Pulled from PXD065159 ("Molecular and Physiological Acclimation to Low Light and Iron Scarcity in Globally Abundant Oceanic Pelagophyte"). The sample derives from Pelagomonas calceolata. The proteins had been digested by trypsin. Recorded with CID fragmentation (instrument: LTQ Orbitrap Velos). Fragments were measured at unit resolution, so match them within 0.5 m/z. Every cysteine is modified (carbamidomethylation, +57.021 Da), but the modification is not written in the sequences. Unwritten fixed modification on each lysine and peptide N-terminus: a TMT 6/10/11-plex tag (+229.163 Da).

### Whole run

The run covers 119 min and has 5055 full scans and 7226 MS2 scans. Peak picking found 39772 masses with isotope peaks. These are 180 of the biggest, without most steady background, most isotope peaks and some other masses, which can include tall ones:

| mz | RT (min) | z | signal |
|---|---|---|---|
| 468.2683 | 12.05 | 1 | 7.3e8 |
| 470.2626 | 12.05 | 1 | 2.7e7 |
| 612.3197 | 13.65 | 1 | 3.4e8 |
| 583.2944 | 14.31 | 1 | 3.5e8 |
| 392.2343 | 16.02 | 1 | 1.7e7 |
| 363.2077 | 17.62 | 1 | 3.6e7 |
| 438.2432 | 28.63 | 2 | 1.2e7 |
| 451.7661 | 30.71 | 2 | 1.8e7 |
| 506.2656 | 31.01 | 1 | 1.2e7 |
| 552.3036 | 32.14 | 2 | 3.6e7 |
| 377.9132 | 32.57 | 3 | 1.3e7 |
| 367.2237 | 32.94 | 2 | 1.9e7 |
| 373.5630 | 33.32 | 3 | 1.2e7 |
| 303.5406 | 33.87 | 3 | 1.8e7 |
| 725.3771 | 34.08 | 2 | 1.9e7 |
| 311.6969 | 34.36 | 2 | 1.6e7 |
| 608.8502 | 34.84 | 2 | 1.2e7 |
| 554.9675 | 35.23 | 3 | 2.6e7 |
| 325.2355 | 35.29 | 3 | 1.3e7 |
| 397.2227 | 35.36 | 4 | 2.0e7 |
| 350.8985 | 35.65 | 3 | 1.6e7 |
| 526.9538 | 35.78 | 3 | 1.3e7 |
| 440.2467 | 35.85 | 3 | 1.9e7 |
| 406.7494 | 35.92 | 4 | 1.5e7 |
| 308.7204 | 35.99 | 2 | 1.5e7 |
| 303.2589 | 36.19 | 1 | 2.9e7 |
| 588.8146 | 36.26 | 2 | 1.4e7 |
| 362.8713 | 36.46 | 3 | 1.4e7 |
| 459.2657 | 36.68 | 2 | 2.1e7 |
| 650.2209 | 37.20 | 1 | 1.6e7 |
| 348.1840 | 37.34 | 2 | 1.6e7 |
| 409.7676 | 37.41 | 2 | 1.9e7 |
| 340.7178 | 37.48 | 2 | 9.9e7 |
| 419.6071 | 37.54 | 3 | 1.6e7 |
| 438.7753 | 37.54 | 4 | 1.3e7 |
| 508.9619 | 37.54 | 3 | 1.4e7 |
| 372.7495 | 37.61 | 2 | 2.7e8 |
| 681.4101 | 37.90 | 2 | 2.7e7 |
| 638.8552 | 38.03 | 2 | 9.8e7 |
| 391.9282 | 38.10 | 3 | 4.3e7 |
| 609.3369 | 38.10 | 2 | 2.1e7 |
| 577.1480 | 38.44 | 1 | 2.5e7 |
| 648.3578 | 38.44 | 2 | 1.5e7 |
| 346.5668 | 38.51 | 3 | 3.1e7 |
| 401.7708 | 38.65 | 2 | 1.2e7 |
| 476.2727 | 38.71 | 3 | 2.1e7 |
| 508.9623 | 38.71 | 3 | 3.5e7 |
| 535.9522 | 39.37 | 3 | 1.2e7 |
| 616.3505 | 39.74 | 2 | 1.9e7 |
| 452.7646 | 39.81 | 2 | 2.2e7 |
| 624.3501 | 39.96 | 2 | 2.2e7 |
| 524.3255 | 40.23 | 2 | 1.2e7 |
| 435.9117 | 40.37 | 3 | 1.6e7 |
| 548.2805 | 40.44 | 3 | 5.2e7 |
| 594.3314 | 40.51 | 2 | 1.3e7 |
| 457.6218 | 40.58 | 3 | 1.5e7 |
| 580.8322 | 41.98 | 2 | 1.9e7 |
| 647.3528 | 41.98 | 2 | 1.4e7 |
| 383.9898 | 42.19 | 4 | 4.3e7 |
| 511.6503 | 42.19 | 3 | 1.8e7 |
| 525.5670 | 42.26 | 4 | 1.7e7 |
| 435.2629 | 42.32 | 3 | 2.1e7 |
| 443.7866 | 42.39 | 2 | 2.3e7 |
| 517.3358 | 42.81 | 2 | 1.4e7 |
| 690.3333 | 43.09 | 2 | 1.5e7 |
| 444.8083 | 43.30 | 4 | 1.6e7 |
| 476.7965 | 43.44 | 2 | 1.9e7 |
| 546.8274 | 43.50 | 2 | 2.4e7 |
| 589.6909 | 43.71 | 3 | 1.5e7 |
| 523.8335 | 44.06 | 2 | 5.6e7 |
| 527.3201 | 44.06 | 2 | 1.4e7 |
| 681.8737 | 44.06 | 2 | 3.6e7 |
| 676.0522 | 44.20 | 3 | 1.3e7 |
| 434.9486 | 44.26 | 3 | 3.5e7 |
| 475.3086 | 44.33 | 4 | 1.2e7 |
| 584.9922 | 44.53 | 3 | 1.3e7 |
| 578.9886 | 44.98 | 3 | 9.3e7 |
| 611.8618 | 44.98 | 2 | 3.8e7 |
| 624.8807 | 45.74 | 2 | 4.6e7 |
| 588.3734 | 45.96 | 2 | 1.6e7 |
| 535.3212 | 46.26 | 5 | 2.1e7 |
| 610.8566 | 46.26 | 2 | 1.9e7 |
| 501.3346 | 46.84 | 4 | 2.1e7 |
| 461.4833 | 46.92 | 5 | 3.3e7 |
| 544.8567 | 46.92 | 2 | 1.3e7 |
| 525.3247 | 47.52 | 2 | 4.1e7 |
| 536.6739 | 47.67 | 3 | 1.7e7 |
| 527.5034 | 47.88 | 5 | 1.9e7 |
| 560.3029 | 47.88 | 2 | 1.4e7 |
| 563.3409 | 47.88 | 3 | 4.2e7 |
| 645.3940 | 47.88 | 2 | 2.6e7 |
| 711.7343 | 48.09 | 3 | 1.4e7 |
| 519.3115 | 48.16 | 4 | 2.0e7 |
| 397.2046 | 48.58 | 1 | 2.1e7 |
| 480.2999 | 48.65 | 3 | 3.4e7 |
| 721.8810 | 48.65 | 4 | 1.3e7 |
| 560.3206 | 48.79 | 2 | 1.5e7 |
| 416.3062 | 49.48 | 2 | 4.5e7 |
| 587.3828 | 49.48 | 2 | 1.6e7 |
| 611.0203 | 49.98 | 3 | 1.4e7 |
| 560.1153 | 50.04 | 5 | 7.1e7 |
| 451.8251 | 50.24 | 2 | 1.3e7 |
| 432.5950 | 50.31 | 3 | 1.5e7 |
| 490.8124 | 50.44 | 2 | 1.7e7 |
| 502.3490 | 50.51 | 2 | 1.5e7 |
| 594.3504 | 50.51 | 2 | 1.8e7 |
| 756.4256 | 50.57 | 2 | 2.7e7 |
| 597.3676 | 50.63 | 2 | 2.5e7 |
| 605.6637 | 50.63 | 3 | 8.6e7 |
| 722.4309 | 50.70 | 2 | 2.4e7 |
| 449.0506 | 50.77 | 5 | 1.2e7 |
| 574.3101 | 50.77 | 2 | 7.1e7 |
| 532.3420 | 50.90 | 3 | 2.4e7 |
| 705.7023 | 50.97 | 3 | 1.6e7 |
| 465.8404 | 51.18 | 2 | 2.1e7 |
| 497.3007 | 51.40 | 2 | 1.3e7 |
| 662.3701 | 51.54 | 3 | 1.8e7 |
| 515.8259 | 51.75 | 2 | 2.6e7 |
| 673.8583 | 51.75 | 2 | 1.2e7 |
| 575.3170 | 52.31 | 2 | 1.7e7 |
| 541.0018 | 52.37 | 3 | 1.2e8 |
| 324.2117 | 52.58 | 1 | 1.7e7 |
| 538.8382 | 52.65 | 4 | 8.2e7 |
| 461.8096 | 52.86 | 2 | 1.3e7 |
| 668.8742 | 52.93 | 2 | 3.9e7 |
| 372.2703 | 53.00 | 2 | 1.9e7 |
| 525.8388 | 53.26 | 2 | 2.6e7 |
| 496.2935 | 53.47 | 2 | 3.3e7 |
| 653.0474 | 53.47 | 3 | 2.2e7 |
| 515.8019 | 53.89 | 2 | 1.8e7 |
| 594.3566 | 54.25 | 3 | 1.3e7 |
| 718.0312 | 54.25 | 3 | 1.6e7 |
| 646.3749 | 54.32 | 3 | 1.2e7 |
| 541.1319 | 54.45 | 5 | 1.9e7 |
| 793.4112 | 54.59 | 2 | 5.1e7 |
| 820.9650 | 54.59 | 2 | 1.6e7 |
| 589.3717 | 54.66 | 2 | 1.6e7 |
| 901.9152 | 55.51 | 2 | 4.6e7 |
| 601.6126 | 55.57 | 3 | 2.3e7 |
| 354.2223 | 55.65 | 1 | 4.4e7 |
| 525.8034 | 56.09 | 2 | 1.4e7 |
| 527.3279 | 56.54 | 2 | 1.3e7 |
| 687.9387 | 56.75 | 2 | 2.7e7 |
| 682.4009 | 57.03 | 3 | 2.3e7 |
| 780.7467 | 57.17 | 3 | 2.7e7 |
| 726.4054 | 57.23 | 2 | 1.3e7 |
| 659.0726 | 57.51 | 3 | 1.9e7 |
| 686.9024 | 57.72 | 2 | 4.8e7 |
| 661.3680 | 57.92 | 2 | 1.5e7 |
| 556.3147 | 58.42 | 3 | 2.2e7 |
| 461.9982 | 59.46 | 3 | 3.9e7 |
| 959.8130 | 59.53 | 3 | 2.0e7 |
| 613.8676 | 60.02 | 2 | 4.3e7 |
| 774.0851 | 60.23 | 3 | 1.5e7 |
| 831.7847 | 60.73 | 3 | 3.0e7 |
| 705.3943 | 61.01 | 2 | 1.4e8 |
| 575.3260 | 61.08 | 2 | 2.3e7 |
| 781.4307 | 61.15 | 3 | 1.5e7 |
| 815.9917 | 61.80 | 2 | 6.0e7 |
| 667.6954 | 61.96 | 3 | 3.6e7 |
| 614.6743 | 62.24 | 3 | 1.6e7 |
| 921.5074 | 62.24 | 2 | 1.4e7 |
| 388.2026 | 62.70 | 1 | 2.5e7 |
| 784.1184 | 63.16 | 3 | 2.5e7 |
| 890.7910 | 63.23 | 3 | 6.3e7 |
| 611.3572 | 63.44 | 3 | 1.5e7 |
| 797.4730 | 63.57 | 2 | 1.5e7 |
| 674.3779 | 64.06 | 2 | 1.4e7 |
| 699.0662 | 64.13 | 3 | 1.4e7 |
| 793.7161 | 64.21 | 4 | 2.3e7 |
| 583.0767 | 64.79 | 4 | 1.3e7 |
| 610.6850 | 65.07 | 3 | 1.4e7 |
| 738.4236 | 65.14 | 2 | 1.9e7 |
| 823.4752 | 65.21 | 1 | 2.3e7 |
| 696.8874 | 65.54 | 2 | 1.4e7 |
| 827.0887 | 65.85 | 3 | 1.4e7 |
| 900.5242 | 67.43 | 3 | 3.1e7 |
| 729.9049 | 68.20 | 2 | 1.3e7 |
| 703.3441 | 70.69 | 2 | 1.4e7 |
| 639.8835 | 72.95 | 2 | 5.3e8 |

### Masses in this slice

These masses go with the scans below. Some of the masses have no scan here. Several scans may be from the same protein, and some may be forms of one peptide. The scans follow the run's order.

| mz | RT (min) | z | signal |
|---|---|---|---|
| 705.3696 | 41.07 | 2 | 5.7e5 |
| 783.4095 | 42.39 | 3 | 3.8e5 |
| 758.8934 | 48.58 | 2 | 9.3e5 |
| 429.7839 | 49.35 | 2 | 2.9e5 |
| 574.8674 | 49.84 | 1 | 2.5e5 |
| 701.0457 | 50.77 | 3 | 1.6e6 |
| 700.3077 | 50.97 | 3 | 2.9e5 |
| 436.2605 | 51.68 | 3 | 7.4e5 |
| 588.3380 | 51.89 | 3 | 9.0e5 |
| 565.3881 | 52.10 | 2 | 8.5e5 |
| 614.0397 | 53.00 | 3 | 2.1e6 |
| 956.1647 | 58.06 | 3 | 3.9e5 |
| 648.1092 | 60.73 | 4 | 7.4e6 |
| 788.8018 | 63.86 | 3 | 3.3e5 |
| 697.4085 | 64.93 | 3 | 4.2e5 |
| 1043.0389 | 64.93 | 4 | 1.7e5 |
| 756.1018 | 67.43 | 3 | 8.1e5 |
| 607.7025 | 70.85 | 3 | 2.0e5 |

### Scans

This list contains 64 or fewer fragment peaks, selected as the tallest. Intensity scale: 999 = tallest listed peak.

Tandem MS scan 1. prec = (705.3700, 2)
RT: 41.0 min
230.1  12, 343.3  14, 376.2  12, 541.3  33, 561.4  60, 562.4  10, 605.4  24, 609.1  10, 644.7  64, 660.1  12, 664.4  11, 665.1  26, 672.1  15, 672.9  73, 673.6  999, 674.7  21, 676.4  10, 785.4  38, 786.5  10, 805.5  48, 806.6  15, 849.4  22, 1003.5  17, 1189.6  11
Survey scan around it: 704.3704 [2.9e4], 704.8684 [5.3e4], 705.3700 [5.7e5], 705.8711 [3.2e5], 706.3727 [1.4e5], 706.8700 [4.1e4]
Fragment annotation: [(376.2, "y1+ +K"), (561.4, "y3+ +NA"), (805.5, "y5+ +ED"), (343.3, "b1+ +L"), (605.4, "b3+ +M[Oxidation]D"), (849.4, "b5+ +ED"), (562.4, "y3+ M+1"), (806.6, "y5+ M+1")]
Proposed peptide: LM[Oxidation]DEDNAK (confidence 0.90)

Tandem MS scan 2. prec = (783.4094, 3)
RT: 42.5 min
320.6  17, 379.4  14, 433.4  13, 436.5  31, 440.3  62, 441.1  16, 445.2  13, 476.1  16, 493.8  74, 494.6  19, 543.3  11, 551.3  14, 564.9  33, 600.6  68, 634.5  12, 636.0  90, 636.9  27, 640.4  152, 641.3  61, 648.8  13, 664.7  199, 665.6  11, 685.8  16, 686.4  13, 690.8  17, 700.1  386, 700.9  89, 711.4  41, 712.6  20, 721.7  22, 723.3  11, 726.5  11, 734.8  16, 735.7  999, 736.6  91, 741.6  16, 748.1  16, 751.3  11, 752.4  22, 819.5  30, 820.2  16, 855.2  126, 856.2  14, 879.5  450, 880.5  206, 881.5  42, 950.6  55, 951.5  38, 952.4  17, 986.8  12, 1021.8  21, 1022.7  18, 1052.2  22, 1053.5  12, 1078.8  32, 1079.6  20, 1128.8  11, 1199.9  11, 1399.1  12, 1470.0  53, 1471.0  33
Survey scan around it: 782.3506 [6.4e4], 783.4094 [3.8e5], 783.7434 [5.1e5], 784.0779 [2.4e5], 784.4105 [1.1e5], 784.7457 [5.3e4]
Fragment annotation: [(640.4, "y6+"), (711.4, "y7+ +A"), (879.5, "y9+ +PA"), (440.3, "y9++"), (950.6, "y10+ +A"), (1021.8, "y11+ +A"), (436.5, "b6++"), (493.8, "b7++ +D"), (564.9, "b9++ +AA"), (600.6, "b10++ +A"), (636.0, "b11++ +A"), (664.7, "b12++ +G"), (700.1, "b13++ +A"), (1470.0, "b14+ +A"), (735.7, "b14++"), (819.5, "b16++ +PA"), (855.2, "b17++ +A"), (1052.2, "b21++"), (712.6, "y7+ M+1"), (880.5, "y9+ M+1"), (951.5, "y10+ M+1"), (1471.0, "b14+ M+1")]
Proposed peptide: LARADDDAAAAGAAPAAPPAEAR (confidence 0.99)

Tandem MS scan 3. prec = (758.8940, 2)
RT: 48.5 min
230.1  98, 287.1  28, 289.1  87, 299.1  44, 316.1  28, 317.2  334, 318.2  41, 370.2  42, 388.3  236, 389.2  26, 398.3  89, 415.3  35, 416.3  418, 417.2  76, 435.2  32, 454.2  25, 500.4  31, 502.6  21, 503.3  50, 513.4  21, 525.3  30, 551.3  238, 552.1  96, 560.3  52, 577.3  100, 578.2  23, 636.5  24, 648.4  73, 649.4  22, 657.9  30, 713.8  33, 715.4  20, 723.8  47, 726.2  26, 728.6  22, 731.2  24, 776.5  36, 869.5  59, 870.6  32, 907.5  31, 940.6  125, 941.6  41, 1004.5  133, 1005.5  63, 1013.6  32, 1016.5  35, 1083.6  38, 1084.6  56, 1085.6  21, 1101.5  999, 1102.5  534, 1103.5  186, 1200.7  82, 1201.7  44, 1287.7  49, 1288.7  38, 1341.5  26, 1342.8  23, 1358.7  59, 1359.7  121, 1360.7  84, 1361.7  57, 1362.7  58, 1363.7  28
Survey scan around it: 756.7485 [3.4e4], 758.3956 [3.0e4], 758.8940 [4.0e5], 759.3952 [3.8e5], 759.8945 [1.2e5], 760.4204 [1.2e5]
Fragment annotation: [(577.3, "y5+"), (648.4, "y6+ +A"), (776.5, "y7+ +Q"), (907.5, "y8+ +M"), (1004.5, "y9+ +P"), (1101.5, "y10+ +P"), (551.3, "y10++"), (1200.7, "y11+ +V"), (317.2, "b1+ +S"), (416.3, "b2+ +V"), (513.4, "b3+ +P"), (869.5, "b6+ +PMQ"), (940.6, "b7+ +A"), (1342.8, "b11+"), (560.3, "y5-NH3+"), (1083.6, "y10-H2O+"), (1084.6, "y10-NH3+"), (398.3, "b2-H2O+"), (289.1, "a1+"), (388.3, "a2+"), (417.2, "b2+ M+1"), (578.2, "y5+ M+1"), (649.4, "y6+ M+1"), (870.6, "b6+ M+1"), (941.6, "b7+ M+1"), (1005.5, "y9+ M+1"), (1085.6, "y10-NH3+ M+1"), (1102.5, "y10+ M+1"), (1201.7, "y11+ M+1")]
Proposed peptide: SVPPMQAPSMSR (confidence 0.99)

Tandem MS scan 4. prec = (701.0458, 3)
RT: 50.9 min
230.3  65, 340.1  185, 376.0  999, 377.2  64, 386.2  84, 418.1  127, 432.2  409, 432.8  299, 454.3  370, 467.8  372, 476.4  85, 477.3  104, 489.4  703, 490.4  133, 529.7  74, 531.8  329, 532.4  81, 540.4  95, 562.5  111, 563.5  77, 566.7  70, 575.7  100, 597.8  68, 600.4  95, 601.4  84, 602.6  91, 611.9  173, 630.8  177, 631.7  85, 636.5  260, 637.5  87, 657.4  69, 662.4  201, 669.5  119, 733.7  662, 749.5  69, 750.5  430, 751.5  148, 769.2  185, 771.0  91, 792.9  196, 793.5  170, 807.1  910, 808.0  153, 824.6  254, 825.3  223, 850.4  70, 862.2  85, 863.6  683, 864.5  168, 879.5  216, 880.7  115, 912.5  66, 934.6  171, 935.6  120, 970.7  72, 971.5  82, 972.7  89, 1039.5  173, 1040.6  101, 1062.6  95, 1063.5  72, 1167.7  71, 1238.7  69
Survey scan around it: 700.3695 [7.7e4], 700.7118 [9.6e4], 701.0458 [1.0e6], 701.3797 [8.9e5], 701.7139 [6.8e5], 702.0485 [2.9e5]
Fragment annotation: [(489.4, "y2+ +LK"), (636.5, "y3+ +F"), (750.5, "y4+ +N"), (879.5, "y5+ +E"), (1039.5, "y6+ +C"), (1167.7, "y7+ +Q"), (1238.7, "y8+ +A"), (824.6, "y12++"), (454.3, "b2+ +SH"), (340.1, "b4++ +PQ"), (432.2, "b6++ +AL"), (934.6, "b7+ +A"), (467.8, "b7++"), (1062.6, "b8+ +Q"), (531.8, "b8++"), (611.9, "b9++ +C"), (733.7, "b11++ +EN"), (807.1, "b12++ +F"), (662.4, "b4-NH3+"), (376.0, "b5++ or y4++"), (863.6, "b13++ or b6+"), (490.4, "y2+ M+1"), (637.5, "y3+ M+1"), (751.5, "y4+ M+1"), (880.7, "y5+ M+1"), (935.6, "b7+ M+1"), (1040.6, "y6+ M+1"), (1063.5, "b8+ M+1")]
Proposed peptide: SHPQALAQCENFLK (confidence 0.99)

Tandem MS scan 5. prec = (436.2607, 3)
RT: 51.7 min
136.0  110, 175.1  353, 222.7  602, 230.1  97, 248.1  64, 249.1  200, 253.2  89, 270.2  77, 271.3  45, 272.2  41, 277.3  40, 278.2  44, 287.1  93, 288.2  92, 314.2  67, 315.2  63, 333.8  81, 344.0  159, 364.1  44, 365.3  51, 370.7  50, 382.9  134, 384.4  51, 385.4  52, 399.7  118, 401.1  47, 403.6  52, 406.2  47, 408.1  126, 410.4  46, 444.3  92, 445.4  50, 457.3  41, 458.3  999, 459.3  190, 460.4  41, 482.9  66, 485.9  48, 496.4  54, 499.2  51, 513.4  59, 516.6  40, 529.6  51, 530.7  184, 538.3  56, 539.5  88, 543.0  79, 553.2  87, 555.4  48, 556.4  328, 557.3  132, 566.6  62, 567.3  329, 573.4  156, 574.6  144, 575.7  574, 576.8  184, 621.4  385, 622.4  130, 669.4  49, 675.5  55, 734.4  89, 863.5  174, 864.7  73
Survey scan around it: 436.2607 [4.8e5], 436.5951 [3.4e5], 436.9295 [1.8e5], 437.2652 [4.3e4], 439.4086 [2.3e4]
Fragment annotation: [(175.1, "y1+ +R"), (444.3, "y3+ +IR"), (222.7, "y3++"), (573.4, "y4+ +E"), (287.1, "y4++"), (344.0, "y5++ +I"), (482.9, "y7++ +DY"), (458.3, "b2+ +ID"), (621.4, "b3+ +Y"), (734.4, "b4+ +I"), (863.5, "b5+ +E"), (567.3, "b7++ +IR"), (314.2, "y2-NH3+"), (556.4, "y4-NH3+"), (669.4, "y5-NH3+"), (136.0, "Imm-Y"), (459.3, "b2+ M+1"), (557.3, "y4-NH3+ M+1"), (622.4, "b3+ M+1"), (864.7, "b5+ M+1")]
Proposed peptide: IDYIEIRR (confidence 0.99)

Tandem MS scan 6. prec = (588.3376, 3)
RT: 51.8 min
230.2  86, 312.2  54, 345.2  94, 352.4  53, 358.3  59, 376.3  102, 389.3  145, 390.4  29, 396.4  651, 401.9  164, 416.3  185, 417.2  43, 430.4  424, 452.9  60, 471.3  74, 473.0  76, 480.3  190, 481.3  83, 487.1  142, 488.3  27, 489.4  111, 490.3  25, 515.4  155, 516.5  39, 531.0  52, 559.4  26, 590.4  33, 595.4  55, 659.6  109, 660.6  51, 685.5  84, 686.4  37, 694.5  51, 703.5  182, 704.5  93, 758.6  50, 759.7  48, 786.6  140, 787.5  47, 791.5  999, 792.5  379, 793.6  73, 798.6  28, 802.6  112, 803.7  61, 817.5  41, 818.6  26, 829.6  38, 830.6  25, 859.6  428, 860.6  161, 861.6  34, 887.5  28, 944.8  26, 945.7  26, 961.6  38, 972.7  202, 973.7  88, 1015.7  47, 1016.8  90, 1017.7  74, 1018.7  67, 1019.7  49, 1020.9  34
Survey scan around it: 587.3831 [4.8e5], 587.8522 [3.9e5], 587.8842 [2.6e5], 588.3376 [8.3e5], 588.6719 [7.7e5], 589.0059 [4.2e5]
Fragment annotation: [(480.3, "y4+"), (595.4, "y5+ +D"), (694.5, "y6+ +V"), (791.5, "y7+ +P"), (396.4, "y7++"), (452.9, "y8++ +L"), (961.6, "y9+ +G"), (531.0, "y10++ +V"), (590.4, "b4+"), (703.5, "b5+ +I"), (802.6, "b6+ +V"), (401.9, "b6++"), (859.6, "b7+ +G"), (430.4, "b7++"), (972.7, "b8+ +L"), (487.1, "b8++"), (887.5, "y8-NH3+"), (515.4, "b3-H2O+"), (685.5, "b5-H2O+"), (516.5, "b3-H2O+ M+1"), (686.4, "b5-H2O+ M+1"), (704.5, "b5+ M+1"), (792.5, "y7+ M+1"), (803.7, "b6+ M+1"), (860.6, "b7+ M+1"), (973.7, "b8+ M+1")]
Proposed peptide: TTTGIVGLPVDPHAR (confidence 0.99)

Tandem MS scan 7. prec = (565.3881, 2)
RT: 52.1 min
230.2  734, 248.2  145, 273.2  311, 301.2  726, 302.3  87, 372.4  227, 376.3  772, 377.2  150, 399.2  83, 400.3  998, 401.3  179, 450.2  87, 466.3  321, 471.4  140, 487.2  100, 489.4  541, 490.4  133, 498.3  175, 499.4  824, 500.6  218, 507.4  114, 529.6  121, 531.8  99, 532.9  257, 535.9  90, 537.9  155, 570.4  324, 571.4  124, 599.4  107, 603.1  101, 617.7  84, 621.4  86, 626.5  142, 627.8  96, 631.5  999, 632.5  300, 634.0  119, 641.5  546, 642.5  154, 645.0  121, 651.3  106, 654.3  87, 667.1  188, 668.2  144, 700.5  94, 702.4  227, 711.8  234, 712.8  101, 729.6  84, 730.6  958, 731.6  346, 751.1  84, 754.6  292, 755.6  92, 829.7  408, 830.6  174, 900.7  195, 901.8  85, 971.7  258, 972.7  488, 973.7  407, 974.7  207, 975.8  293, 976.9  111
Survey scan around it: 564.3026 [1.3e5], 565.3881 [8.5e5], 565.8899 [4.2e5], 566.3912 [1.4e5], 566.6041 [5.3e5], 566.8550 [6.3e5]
Fragment annotation: [(376.3, "y1+ +K"), (489.4, "y2+ +L"), (631.5, "y4+ +AA"), (730.6, "y5+ +V"), (829.7, "y6+ +V"), (301.2, "b1+ +A"), (400.3, "b2+ +V"), (499.4, "b3+ +V"), (570.4, "b4+ +A"), (641.5, "b5+ +A"), (754.6, "b6+ +L"), (273.2, "a1+"), (471.4, "a3+ or y2-H2O+"), (377.2, "y1+ M+1"), (401.3, "b2+ M+1"), (490.4, "y2+ M+1"), (500.6, "b3+ M+1"), (571.4, "b4+ M+1"), (632.5, "y4+ M+1"), (642.5, "b5+ M+1"), (731.6, "y5+ M+1"), (755.6, "b6+ M+1"), (830.6, "y6+ M+1")]
Proposed peptide: AVVAALK (confidence 0.99)

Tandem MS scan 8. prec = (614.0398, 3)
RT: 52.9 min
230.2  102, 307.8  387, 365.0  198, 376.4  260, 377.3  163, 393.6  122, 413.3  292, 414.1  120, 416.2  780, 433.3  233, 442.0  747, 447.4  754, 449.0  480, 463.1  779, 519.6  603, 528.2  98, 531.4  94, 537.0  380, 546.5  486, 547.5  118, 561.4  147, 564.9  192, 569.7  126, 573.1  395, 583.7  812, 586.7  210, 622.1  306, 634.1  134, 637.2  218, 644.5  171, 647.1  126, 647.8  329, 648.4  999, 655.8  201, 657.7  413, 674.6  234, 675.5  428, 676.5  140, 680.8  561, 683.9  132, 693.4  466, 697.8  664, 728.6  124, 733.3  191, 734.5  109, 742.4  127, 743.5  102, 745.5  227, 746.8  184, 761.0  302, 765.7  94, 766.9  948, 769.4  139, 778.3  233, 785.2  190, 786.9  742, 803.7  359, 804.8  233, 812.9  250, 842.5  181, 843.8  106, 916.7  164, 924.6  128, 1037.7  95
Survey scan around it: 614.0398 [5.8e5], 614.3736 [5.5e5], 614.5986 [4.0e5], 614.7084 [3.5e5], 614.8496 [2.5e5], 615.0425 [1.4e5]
Fragment annotation: [(376.4, "y1+ +K"), (447.4, "y2+ +A"), (546.5, "y3+ +V"), (675.5, "y4+ +E"), (803.7, "y5+ +Q"), (916.7, "y6+ +I"), (307.8, "b3++ +RLD"), (365.0, "b4++ +N"), (413.3, "b5++ +P"), (924.6, "b6+ +V"), (463.1, "b6++"), (1037.7, "b7+ +I"), (519.6, "b7++"), (583.7, "b8++ +Q"), (647.8, "b9++ +E"), (697.8, "b10++ +V"), (733.3, "b11++ +A"), (547.5, "y3+ M+1"), (676.5, "y4+ M+1"), (804.8, "y5+ M+1")]
Proposed peptide: RLDNPVIQEVAK (confidence 0.99)

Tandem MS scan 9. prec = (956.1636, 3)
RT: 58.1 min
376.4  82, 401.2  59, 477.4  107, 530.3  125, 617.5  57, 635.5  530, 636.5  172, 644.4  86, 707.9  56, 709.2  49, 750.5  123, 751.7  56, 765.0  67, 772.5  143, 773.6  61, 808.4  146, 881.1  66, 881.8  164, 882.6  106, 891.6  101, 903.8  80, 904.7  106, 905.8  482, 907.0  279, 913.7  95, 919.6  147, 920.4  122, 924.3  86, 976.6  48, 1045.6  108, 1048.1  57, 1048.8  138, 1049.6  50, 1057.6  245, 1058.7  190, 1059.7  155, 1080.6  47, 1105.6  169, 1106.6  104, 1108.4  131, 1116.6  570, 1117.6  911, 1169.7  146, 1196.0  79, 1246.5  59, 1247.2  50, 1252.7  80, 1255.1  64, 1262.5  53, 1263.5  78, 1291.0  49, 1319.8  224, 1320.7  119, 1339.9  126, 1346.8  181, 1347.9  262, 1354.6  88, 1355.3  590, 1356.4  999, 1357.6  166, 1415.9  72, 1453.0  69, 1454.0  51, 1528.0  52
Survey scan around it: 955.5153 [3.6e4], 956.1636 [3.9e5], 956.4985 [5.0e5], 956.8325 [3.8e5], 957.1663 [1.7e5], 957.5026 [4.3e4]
Fragment annotation: [(376.4, "y1+ +K"), (477.4, "y2+ +T"), (635.5, "y4+ +AS"), (750.5, "y5+ +D"), (913.7, "y6+ +Y"), (1057.6, "y8+ +GS"), (1528.0, "y10+ +LK"), (808.4, "y11++ +S"), (881.8, "y12++ +F"), (1048.1, "y15++ +FGE"), (1262.5, "y19++"), (1291.0, "y20++ +G"), (401.2, "b3+ +GGG"), (530.3, "b4+ +E"), (644.4, "b5+ +N"), (772.5, "b6+ +Q"), (919.6, "b7+ +F"), (976.6, "b8+ +G"), (1105.6, "b9+ +E"), (1252.7, "b10+ +F"), (905.8, "b13++ +SLK"), (1116.6, "b17++"), (617.5, "y4-H2O+"), (636.5, "y4+ M+1"), (751.7, "y5+ M+1"), (773.6, "b6+ M+1"), (1058.7, "y8+ M+1"), (1106.6, "b9+ M+1")]
Proposed peptide: GGGENQFGEFSLKGSYDASTK (confidence 0.99)

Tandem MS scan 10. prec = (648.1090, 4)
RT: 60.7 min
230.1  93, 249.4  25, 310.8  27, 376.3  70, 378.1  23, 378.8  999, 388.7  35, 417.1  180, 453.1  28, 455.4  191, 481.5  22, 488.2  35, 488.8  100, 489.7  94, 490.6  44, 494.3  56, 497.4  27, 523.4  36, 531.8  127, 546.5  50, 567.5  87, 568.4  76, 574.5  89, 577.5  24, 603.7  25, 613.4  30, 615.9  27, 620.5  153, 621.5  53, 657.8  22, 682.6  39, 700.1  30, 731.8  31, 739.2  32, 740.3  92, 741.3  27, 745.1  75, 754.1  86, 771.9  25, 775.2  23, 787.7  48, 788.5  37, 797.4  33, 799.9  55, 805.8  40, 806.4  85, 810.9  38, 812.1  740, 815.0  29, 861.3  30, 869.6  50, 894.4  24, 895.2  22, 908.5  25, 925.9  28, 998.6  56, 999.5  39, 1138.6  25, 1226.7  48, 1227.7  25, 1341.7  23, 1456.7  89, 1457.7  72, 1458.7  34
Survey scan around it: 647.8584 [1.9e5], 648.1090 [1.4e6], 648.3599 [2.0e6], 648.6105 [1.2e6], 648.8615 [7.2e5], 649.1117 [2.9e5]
Fragment annotation: [(376.3, "y1+ +K"), (523.4, "y2+ +F"), (620.5, "y3+ +P"), (310.8, "y3++"), (567.5, "y5++ +KR"), (682.6, "y7++ +DD"), (455.4, "y7+++"), (531.8, "y9+++ +LD"), (861.3, "y10++ +E"), (574.5, "y10+++"), (754.1, "y14+++"), (494.3, "b2+ +TY"), (869.6, "b5+ +FVE"), (998.6, "b6+ +E"), (1226.7, "b8+ +LD"), (1341.7, "b9+ +D"), (1456.7, "b10+ +D"), (613.4, "a3+"), (740.3, "y8++ or b4+"), (621.5, "y3+ M+1"), (999.5, "b6+ M+1"), (1227.7, "b8+ M+1"), (1457.7, "b10+ M+1")]
Proposed peptide: TYFVEELDDDKRPFK (confidence 0.99)

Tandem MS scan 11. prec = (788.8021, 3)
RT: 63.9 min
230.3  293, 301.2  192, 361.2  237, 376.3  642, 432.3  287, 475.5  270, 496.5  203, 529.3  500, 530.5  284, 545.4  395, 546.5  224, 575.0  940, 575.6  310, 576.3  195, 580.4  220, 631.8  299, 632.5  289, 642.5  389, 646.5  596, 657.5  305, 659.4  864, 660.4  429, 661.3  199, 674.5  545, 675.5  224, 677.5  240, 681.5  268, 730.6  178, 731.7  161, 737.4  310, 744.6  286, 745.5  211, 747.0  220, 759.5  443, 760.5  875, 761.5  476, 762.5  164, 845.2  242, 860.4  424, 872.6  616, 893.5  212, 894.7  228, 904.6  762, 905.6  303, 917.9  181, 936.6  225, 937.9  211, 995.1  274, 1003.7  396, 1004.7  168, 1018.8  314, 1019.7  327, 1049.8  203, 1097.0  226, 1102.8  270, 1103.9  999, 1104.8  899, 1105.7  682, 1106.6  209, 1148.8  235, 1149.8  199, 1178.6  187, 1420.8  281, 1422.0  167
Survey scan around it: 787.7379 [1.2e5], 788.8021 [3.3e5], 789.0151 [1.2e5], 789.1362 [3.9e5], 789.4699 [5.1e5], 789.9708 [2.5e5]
Fragment annotation: [(376.3, "y1+ +K"), (580.4, "y3+ +GF"), (1148.8, "y6+ +PNK"), (575.0, "y6++"), (631.8, "y7++ +N"), (681.5, "y8++ +V"), (747.0, "y9++ +M"), (860.4, "y11++ +LL"), (917.9, "y12++ +D"), (1018.8, "y14++ +TT"), (646.5, "b4+"), (759.5, "b5+ +L"), (872.6, "b6+ +L"), (1003.7, "b7+ +M"), (1102.8, "b8+ +V"), (657.5, "b10++ +NP"), (893.5, "b12++ +NK"), (995.1, "b14++ +GF"), (301.2, "a1+"), (1004.7, "b7+ M+1"), (1149.8, "y6+ M+1")]
Proposed peptide: VTTDLLMVNPNKGFK (confidence 0.99)

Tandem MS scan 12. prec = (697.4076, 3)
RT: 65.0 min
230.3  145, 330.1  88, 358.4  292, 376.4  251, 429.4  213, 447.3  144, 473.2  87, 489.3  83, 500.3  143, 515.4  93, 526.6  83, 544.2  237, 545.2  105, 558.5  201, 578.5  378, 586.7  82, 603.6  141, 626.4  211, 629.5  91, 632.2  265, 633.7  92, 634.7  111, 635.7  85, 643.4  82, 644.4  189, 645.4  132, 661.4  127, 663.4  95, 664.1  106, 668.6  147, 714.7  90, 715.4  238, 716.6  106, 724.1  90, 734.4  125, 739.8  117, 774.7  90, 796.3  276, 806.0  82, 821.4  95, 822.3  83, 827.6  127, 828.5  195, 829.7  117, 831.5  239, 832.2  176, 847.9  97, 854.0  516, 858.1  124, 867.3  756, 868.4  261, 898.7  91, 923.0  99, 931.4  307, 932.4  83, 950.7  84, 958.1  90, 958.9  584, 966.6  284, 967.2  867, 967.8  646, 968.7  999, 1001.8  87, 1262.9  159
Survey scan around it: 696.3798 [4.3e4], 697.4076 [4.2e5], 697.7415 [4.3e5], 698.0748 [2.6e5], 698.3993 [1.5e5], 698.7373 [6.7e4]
Fragment annotation: [(774.7, "y4+"), (1001.8, "y6+ +LN"), (603.6, "y8++ +GF"), (1262.9, "y9+ +G"), (632.2, "y9++"), (796.3, "y13++"), (831.5, "y14++ +A"), (867.3, "y15++ +A"), (578.5, "y15+++"), (358.4, "b1+ +Q"), (429.4, "b2+ +A"), (500.3, "b3+ +A"), (644.4, "b5+ +GS"), (828.5, "b7+ +AI"), (958.9, "b15++"), (515.4, "y2-NH3+"), (714.7, "b13-H2O++"), (829.7, "b7+ M+1")]
Proposed peptide: QAAGSAIGGFLNEIKR (confidence 0.99)

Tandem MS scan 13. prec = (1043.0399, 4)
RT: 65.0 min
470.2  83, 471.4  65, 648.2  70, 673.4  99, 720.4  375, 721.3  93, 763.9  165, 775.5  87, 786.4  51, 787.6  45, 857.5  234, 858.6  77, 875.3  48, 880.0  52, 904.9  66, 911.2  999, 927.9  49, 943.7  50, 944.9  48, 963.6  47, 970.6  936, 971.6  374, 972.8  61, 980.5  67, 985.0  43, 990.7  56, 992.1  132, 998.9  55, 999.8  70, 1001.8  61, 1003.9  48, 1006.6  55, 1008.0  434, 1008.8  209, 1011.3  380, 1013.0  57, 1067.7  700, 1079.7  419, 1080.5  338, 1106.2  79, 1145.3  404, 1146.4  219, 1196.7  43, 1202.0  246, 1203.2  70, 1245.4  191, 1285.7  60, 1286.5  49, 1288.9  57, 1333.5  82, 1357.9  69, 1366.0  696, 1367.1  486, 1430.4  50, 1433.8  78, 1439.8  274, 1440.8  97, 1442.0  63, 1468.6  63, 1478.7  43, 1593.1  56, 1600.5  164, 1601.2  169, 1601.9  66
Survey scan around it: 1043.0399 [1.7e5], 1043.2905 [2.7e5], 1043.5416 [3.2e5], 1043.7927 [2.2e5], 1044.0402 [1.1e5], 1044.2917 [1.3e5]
Fragment annotation: [(648.2, "y6+"), (1433.8, "y13+"), (1079.7, "y18++"), (1145.3, "y19++ +M"), (763.9, "y19+++"), (1202.0, "y20++ +I"), (1245.4, "y21++ +S"), (1288.9, "y22++ +S"), (1366.0, "y24++ +PG"), (911.2, "y24+++"), (1430.4, "y25++ +E"), (992.1, "y26+++ +N"), (1600.5, "y28++ +PE"), (673.4, "b5+"), (786.4, "b6+ +I"), (857.5, "b7+ +A"), (970.6, "b8+ +L"), (1067.7, "b9+ +P"), (1196.7, "b10+ +E"), (1439.8, "b12+ +NE"), (1006.6, "b18++"), (720.4, "y18+++ or b12++"), (858.6, "b7+ M+1"), (971.6, "b8+ M+1"), (1440.8, "b12+ M+1")]
Proposed peptide: SGLGEIALPENEPGSSIMPGKVNPTQCEAVTMVAAR (confidence 0.90)

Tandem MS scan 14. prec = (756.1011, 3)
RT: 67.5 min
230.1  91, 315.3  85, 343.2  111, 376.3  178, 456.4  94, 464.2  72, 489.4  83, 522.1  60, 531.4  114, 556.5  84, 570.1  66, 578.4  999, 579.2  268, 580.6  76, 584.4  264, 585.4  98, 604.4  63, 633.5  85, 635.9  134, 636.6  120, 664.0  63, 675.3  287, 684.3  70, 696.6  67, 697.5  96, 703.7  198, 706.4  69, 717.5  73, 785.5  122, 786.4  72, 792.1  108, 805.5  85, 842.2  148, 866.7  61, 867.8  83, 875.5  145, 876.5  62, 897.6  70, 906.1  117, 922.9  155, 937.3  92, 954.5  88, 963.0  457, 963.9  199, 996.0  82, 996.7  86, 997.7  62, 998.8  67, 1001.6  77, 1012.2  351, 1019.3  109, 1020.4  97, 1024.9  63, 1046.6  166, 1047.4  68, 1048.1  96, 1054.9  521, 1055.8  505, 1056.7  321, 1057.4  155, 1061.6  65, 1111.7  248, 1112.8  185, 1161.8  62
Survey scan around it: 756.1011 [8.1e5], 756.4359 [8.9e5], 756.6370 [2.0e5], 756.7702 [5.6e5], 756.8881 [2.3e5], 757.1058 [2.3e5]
Fragment annotation: [(684.3, "y5+"), (578.4, "y7++ +NK"), (635.9, "y8++ +D"), (785.5, "y11++ +GIE"), (842.2, "y12++ +L"), (906.1, "y13++ +Q"), (963.0, "y14++ +L"), (343.2, "b1+ +I"), (456.4, "b2+ +L"), (584.4, "b3+ +Q"), (697.5, "b4+ +L"), (867.8, "b6+ +GI"), (996.7, "b7+ +E"), (1111.7, "b8+ +D"), (792.1, "b10++ +NK"), (922.9, "b12++ +FN"), (996.0, "b13++ +F"), (1046.6, "b14++ +T"), (315.3, "a1+"), (556.5, "b8++ or a3+"), (585.4, "b3+ M+1"), (997.7, "b7+ M+1"), (1112.8, "b8+ M+1")]
Proposed peptide: ILQLGIEDNKFNFTR (confidence 0.99)

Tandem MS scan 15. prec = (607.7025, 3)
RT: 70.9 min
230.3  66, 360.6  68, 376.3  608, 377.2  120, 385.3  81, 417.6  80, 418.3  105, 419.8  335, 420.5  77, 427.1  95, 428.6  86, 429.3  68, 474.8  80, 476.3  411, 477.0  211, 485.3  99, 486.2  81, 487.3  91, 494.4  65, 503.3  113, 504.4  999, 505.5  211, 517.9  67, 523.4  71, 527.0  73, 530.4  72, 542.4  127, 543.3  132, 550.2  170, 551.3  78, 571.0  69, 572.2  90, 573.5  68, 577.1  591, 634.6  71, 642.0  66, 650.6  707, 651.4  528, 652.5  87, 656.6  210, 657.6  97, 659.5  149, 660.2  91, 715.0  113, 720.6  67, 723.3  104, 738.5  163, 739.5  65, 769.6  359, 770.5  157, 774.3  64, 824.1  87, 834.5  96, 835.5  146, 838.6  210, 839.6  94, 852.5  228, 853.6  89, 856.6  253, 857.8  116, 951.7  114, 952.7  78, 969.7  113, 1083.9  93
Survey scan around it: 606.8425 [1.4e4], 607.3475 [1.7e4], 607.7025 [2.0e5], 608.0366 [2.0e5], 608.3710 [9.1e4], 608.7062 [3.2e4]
Fragment annotation: [(376.3, "y1+ +K"), (504.4, "y2+ +Q"), (651.4, "y3+ +F"), (738.5, "y4+ +S"), (852.5, "y5+ +N"), (527.0, "y7++ +SI"), (543.3, "b3+ +ELA"), (656.6, "b4+ +L"), (769.6, "b5+ +L"), (856.6, "b6+ +S"), (969.7, "b7+ +I"), (485.3, "b7++"), (542.4, "b8++ +N"), (659.5, "b10++ +SF"), (487.3, "y2-NH3+"), (720.6, "y4-H2O+"), (834.5, "y5-H2O+"), (517.9, "y7-H2O++"), (419.8, "b6-H2O++"), (476.3, "b7-H2O++"), (577.1, "b9-H2O++"), (650.6, "b10-H2O++"), (377.2, "y1+ M+1"), (505.5, "y2+ M+1"), (652.5, "y3+ M+1"), (657.6, "b4+ M+1"), (739.5, "y4+ M+1"), (770.5, "b5+ M+1"), (853.6, "y5+ M+1"), (857.8, "b6+ M+1")]
Proposed peptide: ELALLSINSFQK (confidence 0.99)

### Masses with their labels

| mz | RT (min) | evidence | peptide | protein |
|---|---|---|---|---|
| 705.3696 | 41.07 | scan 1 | LM[Oxidation]DEDNAK | Large ribosomal subunit protein uL18 C-terminal eukaryotes domain-containing protein (A0A8J2SCH1) |
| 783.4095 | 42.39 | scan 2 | LARADDDAAAAGAAPAAPPAEAR | Uncharacterized protein (A0A8J2SIM1) |
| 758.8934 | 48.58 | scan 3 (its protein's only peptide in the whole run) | SVPPMQAPSMSR | Uncharacterized protein (A0A8J2X3S3) (rests on one peptide) |
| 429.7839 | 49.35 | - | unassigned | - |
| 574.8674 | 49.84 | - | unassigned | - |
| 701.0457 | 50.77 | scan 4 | SHPQALAQCENFLK | Prephenate dehydratase (A0A7S4A4R5) |
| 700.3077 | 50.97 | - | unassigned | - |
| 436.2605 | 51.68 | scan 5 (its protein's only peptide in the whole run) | IDYIEIRR | RRM domain-containing protein (A0A8J2S8L0) (rests on one peptide) |
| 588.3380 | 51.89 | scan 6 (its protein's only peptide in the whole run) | TTTGIVGLPVDPHAR | Uncharacterized protein (A0A7S4E5V8) (rests on one peptide) |
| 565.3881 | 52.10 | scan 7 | AVVAALK | Uncharacterized protein (A0A8J2SML8) |
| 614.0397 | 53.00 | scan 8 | RLDNPVIQEVAK | NADP-dependent oxidoreductase domain-containing protein (A0A8J2SQV9) |
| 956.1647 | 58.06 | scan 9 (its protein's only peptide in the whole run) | GGGENQFGEFSLKGSYDASTK | Uncharacterized protein (A0A6S8XDT4) (rests on one peptide) |
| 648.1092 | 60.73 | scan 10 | TYFVEELDDDKRPFK | Large ribosomal subunit protein uL18 C-terminal eukaryotes domain-containing protein (A0A8J2SCH1) |
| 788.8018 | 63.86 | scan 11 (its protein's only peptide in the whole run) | VTTDLLMVNPNKGFK | Phytanoyl-CoA dioxygenase (A0A7S4EA30) (rests on one peptide) |
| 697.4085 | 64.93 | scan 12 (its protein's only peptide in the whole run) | QAAGSAIGGFLNEIKR | Vacuolar protein 14 C-terminal Fig4-binding domain-containing protein (A0A8J2SHG9) (rests on one peptide) |
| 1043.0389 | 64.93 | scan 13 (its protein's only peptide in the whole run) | SGLGEIALPENEPGSSIMPGKVNPTQCEAVTMVAAR | fumarate hydratase (A0A8J2SCA1) (rests on one peptide) |
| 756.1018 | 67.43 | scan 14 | ILQLGIEDNKFNFTR | Prephenate dehydratase (A0A7S4A4R5) |
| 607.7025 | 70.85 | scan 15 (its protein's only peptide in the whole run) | ELALLSINSFQK | Clathrin/coatomer adaptor adaptin-like N-terminal domain-containing protein (A0A8J2WFS6) (rests on one peptide) |

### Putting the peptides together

- Scans 1 and 10: 2 peptides of Large ribosomal subunit protein uL18 C-terminal eukaryotes domain-containing protein (PECAL_2P09390, A0A8J2SCH1). These scans cover residues 138-152 and 220-227 of its 321 residues.
- Scans 4 and 14: 2 peptides of Prephenate dehydratase (PCAL00307_LOCUS19070, A0A7S4A4R5). These scans cover residues 158-171 and 214-228 of its 351 residues.